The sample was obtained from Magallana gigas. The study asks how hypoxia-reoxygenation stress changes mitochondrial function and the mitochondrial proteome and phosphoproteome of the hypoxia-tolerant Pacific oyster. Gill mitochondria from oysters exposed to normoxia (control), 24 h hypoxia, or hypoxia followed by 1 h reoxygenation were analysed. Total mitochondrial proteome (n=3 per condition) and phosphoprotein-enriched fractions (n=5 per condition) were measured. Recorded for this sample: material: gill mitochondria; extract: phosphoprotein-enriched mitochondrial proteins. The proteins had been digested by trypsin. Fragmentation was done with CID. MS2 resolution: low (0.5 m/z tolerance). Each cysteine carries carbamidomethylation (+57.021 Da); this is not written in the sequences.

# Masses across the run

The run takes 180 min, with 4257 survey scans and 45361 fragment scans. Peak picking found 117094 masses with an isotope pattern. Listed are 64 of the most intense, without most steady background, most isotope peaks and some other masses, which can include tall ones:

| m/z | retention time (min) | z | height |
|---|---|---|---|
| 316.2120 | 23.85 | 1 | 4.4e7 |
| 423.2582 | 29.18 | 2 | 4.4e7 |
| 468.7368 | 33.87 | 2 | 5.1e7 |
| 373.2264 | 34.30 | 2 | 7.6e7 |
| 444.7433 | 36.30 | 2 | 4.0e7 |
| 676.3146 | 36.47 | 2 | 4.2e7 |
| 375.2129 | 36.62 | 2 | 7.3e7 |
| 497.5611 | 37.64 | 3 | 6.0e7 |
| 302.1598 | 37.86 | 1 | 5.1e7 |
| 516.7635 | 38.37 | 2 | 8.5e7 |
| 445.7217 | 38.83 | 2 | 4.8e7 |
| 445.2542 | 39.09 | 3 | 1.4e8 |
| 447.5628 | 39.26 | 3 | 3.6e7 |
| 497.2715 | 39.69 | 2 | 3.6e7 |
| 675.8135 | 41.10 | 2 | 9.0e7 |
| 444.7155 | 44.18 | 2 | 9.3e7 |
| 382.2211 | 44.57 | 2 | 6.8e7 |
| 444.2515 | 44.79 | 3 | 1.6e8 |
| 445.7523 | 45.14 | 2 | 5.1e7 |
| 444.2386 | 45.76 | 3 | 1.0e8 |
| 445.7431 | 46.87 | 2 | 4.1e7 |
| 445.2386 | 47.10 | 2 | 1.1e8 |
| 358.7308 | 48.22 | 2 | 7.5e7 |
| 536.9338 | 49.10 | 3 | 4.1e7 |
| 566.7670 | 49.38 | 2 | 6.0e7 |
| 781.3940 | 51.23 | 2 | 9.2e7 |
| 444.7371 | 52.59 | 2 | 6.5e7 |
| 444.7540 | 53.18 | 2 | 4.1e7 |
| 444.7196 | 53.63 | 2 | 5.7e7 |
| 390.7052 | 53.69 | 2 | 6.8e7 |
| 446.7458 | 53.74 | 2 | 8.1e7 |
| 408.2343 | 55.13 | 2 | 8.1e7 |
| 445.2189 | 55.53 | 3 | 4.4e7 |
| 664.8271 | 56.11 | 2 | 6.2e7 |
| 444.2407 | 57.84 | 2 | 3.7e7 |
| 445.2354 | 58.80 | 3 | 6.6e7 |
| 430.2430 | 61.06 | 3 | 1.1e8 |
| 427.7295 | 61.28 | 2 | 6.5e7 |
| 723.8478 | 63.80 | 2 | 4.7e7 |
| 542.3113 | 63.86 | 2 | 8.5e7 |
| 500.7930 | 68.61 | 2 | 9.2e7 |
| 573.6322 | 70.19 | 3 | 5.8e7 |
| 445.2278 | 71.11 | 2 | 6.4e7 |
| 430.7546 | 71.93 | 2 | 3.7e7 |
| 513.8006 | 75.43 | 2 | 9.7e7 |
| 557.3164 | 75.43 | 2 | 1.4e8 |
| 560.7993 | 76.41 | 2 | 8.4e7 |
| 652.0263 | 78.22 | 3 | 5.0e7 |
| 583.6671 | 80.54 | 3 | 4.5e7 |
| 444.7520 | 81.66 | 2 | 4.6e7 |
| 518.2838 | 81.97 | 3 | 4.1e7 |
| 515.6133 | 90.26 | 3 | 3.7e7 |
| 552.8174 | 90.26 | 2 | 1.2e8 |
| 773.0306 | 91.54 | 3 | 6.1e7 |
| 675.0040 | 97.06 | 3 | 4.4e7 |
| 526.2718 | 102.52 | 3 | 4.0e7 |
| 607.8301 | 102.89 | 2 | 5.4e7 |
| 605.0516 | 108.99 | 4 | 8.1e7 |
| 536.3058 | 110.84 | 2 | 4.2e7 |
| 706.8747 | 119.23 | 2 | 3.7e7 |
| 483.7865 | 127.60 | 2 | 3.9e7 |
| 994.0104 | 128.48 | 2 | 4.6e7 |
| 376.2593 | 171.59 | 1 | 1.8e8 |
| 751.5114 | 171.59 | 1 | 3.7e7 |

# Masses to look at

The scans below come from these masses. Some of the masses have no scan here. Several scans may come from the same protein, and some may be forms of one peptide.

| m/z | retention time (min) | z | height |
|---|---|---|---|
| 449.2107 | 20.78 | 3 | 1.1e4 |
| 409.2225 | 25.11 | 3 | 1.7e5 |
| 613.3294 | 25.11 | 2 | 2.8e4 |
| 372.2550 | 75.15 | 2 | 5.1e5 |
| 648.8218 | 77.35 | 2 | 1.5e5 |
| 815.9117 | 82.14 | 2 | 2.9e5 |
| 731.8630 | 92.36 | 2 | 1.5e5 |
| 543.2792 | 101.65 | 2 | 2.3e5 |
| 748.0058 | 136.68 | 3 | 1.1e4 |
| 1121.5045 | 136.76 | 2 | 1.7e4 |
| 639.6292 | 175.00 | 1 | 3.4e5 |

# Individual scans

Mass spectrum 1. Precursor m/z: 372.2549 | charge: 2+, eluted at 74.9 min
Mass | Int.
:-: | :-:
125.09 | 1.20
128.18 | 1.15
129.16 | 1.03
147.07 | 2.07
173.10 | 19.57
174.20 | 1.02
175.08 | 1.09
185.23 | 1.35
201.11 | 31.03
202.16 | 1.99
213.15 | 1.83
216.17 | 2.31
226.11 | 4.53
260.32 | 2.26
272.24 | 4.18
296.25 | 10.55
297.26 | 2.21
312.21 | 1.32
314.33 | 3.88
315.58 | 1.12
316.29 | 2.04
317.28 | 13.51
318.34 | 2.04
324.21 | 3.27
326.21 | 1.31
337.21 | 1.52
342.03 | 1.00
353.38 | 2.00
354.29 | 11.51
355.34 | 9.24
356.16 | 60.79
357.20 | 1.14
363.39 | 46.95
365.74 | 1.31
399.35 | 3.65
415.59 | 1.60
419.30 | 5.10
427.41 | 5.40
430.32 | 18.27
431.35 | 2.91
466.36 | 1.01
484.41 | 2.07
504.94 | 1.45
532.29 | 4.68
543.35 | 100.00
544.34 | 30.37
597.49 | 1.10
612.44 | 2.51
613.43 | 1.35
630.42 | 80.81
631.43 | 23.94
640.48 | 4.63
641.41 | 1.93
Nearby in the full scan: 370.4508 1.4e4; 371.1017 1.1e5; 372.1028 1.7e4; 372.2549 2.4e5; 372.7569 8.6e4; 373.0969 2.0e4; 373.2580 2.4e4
Putative peptide: ISLIGLK
Confidence: very high
Alternatives: none close
Protein: Aconitate hydratase, mitochondrial (CGI_10020381, K1QMY1, Magallana gigas)
Interpreted peaks: y1 = 147.07 | a2 = 173.10 | b2 = 201.11 | y2 = 260.32 | y5++ = 272.24 | b3-H2O = 296.25 | b3 = 314.33 | y3 = 317.28 | p-H2O++ = 363.39 | a4 = 399.35 | b4 = 427.41 | y4 = 430.32 | y4 13C = 431.35 | b5 = 484.41 | y5 = 543.35 | y5 13C = 544.34 | y6-H2O = 612.44 | y6 = 630.42 | y6 13C = 631.43

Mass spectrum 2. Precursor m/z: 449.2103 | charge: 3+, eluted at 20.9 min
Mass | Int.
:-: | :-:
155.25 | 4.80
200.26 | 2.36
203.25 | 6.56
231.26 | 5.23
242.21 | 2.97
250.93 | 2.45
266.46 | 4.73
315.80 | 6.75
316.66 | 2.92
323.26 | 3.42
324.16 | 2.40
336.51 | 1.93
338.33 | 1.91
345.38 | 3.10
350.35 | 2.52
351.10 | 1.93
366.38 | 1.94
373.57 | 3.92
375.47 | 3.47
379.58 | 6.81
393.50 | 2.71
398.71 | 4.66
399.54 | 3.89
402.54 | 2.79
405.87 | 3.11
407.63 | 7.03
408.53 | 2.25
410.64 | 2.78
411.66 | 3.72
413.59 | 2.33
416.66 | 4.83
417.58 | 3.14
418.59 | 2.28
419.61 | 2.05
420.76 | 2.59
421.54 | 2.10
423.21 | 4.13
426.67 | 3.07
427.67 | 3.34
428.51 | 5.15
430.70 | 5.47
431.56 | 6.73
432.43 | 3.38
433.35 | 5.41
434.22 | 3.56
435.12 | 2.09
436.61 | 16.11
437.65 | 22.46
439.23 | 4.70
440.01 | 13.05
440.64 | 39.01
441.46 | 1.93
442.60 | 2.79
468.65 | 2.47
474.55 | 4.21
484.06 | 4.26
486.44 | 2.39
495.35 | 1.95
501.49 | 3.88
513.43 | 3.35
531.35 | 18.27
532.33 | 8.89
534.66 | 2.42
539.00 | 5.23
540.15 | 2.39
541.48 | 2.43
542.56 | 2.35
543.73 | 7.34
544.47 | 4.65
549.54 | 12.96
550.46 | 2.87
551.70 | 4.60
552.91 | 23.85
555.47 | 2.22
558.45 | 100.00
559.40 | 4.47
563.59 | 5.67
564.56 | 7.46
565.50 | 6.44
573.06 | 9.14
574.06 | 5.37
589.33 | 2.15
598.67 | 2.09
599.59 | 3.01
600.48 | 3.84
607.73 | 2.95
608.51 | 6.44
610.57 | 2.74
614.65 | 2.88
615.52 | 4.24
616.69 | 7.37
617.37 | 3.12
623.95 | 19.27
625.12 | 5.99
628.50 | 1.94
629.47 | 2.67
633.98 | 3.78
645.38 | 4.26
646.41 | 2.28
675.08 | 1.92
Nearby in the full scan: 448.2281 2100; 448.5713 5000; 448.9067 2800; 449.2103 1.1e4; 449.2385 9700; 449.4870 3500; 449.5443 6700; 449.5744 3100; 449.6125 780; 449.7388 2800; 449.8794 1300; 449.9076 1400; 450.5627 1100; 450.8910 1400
Putative peptide: VMNEDGHTSSIR
Confidence: very high
Alternatives: none close
Protein: DnaJ homolog subfamily B member 13 (CGI_10006977, K1QF03, Magallana gigas)
Interpreted peaks: y8++ = 436.61 | y10-H2O++ = 549.54 | y10++ = 558.45 | b5 = 589.33 | y11++ = 623.95

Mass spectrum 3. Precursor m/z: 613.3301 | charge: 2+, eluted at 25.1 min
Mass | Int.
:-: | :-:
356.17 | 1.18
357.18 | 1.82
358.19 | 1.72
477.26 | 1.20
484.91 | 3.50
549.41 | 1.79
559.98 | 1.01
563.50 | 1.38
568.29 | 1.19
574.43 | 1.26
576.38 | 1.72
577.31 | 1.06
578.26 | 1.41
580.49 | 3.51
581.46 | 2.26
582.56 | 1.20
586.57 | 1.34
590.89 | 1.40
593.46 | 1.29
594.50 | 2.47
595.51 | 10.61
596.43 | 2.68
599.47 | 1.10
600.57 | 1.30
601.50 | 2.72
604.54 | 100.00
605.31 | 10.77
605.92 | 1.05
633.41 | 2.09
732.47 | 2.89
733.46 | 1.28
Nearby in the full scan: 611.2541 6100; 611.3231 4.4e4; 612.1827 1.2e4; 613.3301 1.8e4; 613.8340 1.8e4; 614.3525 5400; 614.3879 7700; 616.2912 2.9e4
Putative peptide: QEHVVGSLATGK
Confidence: high
Alternatives: none close
Protein: Amidohydrolase 3 domain-containing protein (A0A8W8J3Z7, Magallana gigas)
Interpreted peaks: y10++ = 484.91 | p-H2O++ = 604.54 | y8 = 732.47 | y8 13C = 733.46

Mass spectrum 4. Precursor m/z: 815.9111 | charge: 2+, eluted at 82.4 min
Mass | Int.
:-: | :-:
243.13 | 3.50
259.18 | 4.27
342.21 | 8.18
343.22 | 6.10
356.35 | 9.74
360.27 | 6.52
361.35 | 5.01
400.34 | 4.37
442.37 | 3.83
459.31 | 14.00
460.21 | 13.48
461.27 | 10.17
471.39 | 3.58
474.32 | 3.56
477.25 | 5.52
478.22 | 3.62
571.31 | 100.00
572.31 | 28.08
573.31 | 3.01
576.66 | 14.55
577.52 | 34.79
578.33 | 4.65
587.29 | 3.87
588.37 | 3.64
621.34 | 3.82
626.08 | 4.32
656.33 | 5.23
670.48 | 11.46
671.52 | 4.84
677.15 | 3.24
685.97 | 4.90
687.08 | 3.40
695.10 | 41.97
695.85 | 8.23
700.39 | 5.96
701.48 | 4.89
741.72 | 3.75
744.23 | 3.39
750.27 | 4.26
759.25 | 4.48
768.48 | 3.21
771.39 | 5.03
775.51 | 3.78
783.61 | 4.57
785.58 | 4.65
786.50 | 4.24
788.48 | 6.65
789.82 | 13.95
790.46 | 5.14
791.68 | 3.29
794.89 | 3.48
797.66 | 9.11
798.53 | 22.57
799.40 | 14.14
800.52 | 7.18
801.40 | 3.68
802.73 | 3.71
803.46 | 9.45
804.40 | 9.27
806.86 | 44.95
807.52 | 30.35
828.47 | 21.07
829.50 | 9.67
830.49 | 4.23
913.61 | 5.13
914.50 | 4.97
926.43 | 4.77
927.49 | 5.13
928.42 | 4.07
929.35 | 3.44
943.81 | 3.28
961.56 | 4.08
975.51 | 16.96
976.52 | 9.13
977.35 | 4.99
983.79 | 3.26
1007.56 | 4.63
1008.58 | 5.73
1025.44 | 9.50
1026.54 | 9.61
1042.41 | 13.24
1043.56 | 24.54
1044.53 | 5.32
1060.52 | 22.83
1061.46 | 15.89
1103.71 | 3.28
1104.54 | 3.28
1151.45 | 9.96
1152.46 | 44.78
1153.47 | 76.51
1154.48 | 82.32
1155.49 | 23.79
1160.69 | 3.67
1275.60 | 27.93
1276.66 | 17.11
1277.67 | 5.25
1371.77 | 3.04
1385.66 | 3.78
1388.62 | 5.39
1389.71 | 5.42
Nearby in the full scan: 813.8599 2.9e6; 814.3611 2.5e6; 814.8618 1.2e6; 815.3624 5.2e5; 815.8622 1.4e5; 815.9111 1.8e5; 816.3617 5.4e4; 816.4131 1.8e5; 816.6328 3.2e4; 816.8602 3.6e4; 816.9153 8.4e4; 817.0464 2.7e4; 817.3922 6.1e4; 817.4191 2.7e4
Putative peptide: NQLN(+0.98)GQFGTVPEVAR
Confidence: very high
Alternatives: none close
Protein: Aconitate hydratase, mitochondrial (CGI_10020381, K1QMY1, Magallana gigas)
Interpreted peaks: b2 = 243.13 | b3 = 356.35 | y4 = 474.32 | y5 = 571.31 | y5 13C = 572.31 | b6 = 656.33 | y6 = 670.48 | y6 13C = 671.52 | y13++ = 695.10 | y7 = 771.39 | b7 = 803.46 | p-H2O++ = 806.86 | y8 = 828.47 | y8 13C = 829.50 | b9 = 961.56 | y9 = 975.51 | y9 13C = 976.52 | b10-H2O = 1042.41 | b10-NH3 = 1043.56 | b10-NH3 13C = 1044.53 | b10 = 1060.52 | b10 13C = 1061.46 | y10 = 1103.71 | y11 = 1160.69 | y12 = 1275.60 | y12 13C = 1276.66 | y13-NH3 = 1371.77 | b13 = 1385.66 | y13 = 1388.62 | y13 13C = 1389.71

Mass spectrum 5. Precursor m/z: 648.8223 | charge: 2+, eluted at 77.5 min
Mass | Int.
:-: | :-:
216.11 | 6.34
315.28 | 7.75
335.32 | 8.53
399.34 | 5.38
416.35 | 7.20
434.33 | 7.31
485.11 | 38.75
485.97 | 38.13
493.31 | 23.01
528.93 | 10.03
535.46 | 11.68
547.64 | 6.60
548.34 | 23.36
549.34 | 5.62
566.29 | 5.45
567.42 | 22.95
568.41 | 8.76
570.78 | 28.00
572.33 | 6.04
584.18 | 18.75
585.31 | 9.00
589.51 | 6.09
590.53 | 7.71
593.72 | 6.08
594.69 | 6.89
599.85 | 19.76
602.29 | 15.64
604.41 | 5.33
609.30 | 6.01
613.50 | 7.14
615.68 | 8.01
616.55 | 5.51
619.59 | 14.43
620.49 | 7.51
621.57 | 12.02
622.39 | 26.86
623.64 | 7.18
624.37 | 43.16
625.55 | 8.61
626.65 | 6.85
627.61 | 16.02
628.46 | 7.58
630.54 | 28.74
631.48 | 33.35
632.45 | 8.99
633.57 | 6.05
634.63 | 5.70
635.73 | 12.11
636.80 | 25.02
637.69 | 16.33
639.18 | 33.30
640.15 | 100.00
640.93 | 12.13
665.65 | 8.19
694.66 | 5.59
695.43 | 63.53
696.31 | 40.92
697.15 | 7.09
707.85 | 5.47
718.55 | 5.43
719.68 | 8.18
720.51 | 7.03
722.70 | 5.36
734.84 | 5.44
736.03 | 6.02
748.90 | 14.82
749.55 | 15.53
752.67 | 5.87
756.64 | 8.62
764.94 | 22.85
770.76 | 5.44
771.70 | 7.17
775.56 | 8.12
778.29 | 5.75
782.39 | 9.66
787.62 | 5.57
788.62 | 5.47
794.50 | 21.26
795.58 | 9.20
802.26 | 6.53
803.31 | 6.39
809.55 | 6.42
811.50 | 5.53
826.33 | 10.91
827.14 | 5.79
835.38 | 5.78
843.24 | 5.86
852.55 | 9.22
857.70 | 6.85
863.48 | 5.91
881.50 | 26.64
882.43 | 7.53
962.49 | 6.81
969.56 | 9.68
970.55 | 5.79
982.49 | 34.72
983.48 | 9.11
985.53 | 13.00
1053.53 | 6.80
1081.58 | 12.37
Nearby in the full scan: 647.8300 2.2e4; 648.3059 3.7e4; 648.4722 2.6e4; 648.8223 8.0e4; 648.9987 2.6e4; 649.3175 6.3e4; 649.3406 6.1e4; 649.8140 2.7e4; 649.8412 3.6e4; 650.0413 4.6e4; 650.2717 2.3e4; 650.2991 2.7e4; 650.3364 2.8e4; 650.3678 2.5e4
Putative peptide: TNVTSVFNVCR
Confidence: very high
Alternatives: none close
Protein: 3-hydroxyacyl-CoA dehydrogenase type-2 (A0A8W8LXK3, Magallana gigas)
Interpreted peaks: b2 = 216.11 | b3 = 315.28 | y2 = 335.32 | b4-NH3 = 399.34 | y3 = 434.33 | y4 = 548.34 | y4 13C = 549.34 | b6 = 602.29 | p-H2O++ = 640.15 | y5 = 695.43 | b7 = 749.55 | y6 = 794.50 | y6 13C = 795.58 | y7 = 881.50 | y7 13C = 882.43 | b9 = 962.49 | y8 = 982.49 | y8 13C = 983.48 | y9 = 1081.58

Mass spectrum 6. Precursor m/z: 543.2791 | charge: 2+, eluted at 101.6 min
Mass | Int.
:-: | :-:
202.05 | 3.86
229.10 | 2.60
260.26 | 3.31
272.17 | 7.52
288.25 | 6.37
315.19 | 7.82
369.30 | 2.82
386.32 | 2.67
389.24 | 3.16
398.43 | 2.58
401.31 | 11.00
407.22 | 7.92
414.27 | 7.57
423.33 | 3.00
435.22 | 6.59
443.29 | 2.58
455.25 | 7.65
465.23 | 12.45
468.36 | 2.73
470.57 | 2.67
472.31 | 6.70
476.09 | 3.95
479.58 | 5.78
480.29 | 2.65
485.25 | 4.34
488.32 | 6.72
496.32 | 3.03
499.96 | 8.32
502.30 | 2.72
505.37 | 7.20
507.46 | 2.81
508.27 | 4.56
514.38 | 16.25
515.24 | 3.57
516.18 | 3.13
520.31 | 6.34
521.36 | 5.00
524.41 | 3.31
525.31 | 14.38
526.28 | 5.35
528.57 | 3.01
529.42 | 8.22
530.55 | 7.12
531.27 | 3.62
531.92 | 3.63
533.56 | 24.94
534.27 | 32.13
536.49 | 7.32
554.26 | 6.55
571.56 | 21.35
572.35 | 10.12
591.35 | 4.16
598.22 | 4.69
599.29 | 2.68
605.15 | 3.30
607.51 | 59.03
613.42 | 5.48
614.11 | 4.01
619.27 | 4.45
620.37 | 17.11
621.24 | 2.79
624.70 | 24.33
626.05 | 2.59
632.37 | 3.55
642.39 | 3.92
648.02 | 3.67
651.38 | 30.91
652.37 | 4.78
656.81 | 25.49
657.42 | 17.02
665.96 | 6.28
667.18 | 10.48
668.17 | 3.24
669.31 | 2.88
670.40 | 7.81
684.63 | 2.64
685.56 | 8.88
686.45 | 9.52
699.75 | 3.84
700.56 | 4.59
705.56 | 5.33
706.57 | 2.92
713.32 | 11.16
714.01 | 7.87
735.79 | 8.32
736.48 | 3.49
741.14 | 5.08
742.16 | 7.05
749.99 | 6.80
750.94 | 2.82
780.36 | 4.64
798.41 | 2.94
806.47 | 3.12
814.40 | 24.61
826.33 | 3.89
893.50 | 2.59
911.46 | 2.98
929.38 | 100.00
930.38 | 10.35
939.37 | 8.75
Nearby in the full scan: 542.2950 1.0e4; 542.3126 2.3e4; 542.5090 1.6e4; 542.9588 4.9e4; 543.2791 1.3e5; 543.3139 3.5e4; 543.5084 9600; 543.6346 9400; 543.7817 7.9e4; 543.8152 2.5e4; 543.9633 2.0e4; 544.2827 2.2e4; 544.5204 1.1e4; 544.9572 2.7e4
Putative peptide: GVDYYDILK
Confidence: very high
Alternatives: none close
Protein: DnaJ homolog subfamily B member 13 (CGI_10006977, K1QF03, Magallana gigas)
Interpreted peaks: y2 = 260.26 | b3 = 272.17 | b4 = 435.22 | y7++ = 465.23 | y4 = 488.32 | p-H2O++ = 534.27 | b5 = 598.22 | y5 = 651.38 | y5 13C = 652.37 | b6 = 713.32 | y6 = 814.40 | b7 = 826.33 | y7 = 929.38 | y7 13C = 930.38 | b8 = 939.37

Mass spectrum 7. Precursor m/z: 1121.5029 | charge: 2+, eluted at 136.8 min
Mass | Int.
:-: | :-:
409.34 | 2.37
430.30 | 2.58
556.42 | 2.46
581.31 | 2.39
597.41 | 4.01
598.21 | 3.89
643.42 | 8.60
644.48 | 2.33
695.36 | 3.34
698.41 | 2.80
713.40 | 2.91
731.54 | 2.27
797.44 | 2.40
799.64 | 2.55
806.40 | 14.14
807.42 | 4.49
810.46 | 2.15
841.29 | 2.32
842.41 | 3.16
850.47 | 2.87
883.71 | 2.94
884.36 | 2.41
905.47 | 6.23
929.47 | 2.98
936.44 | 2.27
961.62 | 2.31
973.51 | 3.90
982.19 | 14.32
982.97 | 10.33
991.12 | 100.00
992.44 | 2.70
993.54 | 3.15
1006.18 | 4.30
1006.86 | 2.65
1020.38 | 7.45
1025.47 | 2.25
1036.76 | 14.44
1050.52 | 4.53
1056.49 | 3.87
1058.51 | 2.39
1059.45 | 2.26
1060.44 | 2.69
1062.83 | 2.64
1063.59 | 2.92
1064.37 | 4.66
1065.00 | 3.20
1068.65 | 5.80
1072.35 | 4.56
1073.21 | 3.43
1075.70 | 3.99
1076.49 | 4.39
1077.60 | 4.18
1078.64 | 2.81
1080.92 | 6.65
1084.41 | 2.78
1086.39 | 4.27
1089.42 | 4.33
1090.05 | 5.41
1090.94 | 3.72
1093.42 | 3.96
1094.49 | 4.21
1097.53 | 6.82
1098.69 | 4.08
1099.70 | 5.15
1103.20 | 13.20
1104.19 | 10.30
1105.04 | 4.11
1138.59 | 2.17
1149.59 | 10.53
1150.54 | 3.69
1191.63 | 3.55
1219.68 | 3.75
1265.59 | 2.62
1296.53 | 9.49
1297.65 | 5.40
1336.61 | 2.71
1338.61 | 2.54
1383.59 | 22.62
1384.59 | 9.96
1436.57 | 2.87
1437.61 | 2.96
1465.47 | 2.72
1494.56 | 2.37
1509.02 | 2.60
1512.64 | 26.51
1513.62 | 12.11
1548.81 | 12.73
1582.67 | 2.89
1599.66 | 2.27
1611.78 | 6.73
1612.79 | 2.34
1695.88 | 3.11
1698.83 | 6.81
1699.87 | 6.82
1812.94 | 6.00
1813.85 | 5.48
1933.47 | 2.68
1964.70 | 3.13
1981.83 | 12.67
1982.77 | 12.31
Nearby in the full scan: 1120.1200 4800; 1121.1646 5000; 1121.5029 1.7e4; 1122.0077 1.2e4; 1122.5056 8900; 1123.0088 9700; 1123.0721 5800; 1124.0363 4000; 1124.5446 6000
Putative peptide: NM(+15.99)PANSVESFEDVYSFVYK
Confidence: very high
Alternatives: none close
Protein: Deferrochelatase/peroxidase YfeX (A0A8W8IQC9, Magallana gigas)
Interpreted peaks: y3 = 409.34 | b4 = 430.30 | y4 = 556.42 | y5 = 643.42 | y5 13C = 644.48 | b7-NH3 = 713.40 | y6 = 806.40 | y6 13C = 807.42 | b8-H2O = 841.29 | b8-NH3 = 842.41 | y7 = 905.47 | b9-NH3 = 929.47 | y17-H2O++ = 982.19 | y17++ = 991.12 | y8 = 1020.38 | b10-NH3 = 1076.49 | b10 = 1093.42 | y9 = 1149.59 | y9 13C = 1150.54 | y10 = 1296.53 | y10 13C = 1297.65 | y11 = 1383.59 | y11 13C = 1384.59 | b13 = 1436.57 | b13 13C = 1437.61 | y12 = 1512.64 | y12 13C = 1513.62 | b14-NH3 = 1582.67 | b14 = 1599.66 | y13 = 1611.78 | y13 13C = 1612.79 | y14 = 1698.83 | y14 13C = 1699.87 | y15 = 1812.94 | y15 13C = 1813.85

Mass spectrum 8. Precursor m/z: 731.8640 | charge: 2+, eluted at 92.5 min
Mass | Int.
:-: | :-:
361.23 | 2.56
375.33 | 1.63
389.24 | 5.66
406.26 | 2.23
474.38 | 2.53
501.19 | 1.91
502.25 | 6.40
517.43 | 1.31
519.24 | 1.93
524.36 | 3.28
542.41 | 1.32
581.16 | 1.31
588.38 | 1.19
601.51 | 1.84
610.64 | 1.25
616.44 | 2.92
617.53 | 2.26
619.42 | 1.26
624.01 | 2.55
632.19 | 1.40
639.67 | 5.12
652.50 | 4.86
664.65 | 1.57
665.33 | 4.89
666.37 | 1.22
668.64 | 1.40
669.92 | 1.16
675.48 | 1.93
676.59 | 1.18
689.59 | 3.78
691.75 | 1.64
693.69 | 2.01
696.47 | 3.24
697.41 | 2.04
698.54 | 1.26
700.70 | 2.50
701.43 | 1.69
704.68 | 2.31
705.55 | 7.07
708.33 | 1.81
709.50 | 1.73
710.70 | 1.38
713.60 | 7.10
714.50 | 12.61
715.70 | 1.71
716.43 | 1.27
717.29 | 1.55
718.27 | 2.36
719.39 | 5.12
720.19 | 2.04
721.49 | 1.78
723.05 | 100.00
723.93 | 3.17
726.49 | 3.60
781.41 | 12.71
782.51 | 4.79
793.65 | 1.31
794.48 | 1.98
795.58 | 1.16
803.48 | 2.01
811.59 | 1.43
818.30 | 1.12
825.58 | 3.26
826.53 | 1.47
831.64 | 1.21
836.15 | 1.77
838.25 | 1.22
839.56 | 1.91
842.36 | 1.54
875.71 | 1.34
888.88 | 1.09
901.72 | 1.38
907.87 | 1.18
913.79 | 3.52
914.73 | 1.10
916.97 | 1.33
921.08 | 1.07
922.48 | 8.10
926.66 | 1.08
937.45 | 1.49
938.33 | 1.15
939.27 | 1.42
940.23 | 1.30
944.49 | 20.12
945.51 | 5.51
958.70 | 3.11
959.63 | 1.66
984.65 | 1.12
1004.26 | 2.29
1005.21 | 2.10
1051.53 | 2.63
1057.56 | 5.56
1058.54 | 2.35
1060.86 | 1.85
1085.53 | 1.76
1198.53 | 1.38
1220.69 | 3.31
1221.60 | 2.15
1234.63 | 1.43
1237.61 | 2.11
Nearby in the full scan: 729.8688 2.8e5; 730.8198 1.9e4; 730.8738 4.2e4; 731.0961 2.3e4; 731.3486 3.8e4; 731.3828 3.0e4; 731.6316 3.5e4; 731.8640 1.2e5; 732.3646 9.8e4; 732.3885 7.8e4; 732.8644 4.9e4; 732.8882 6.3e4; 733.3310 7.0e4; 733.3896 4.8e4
Putative peptide: QNYLYEQYLTK
Confidence: very high
Alternatives: none close
Protein: Cysteine--tRNA ligase, cytoplasmic (A0A8W8MSS6, Magallana gigas)
Interpreted peaks: y3 = 361.23 | b3-NH3 = 389.24 | b3 = 406.26 | b4-NH3 = 502.25 | y4 = 524.36 | y5 = 652.50 | b5-NH3 = 665.33 | b5-NH3 13C = 666.37 | p-H2O++ = 723.05 | y6 = 781.41 | y6 13C = 782.51 | b7-NH3 = 922.48 | y7 = 944.49 | y7 13C = 945.51 | y8 = 1057.56 | y8 13C = 1058.54 | y9 = 1220.69 | y9 13C = 1221.60

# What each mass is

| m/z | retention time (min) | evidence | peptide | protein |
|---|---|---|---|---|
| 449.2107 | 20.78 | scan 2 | VMNEDGHTSSIR | DnaJ homolog subfamily B member 13 (K1QF03) |
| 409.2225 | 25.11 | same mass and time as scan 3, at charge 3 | QEHVVGSLATGK | Amidohydrolase 3 domain-containing protein (A0A8W8J3Z7) |
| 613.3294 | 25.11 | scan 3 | QEHVVGSLATGK | Amidohydrolase 3 domain-containing protein (A0A8W8J3Z7) |
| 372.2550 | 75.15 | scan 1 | ISLIGLK | Aconitate hydratase, mitochondrial (K1QMY1) |
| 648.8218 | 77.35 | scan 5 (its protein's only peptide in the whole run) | TNVTSVFNVCR | 3-hydroxyacyl-CoA dehydrogenase type-2 (A0A8W8LXK3) (rests on one peptide) |
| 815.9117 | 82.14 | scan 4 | NQLN(+0.98)GQFGTVPEVAR | Aconitate hydratase, mitochondrial (K1QMY1) |
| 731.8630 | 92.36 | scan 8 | QNYLYEQYLTK | Cysteine--tRNA ligase, cytoplasmic (A0A8W8MSS6) |
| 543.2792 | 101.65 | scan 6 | GVDYYDILK | DnaJ homolog subfamily B member 13 (K1QF03) |
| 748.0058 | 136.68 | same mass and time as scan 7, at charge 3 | NM(+15.99)PANSVESFEDVYSFVYK | Deferrochelatase/peroxidase YfeX (A0A8W8IQC9) |
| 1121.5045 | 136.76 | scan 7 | NM(+15.99)PANSVESFEDVYSFVYK | Deferrochelatase/peroxidase YfeX (A0A8W8IQC9) |
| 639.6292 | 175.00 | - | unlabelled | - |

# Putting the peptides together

- Scans 1 and 4: 2 peptides of Aconitate hydratase, mitochondrial (CGI_10020381, K1QMY1, Magallana gigas). These scans cover residues 635-649 and 725-731 of its 783 residues.
- Scans 2 and 6: 2 peptides of DnaJ homolog subfamily B member 13 (CGI_10006977, K1QF03, Magallana gigas). These scans cover residues 2-10 and 166-177 of its 317 residues.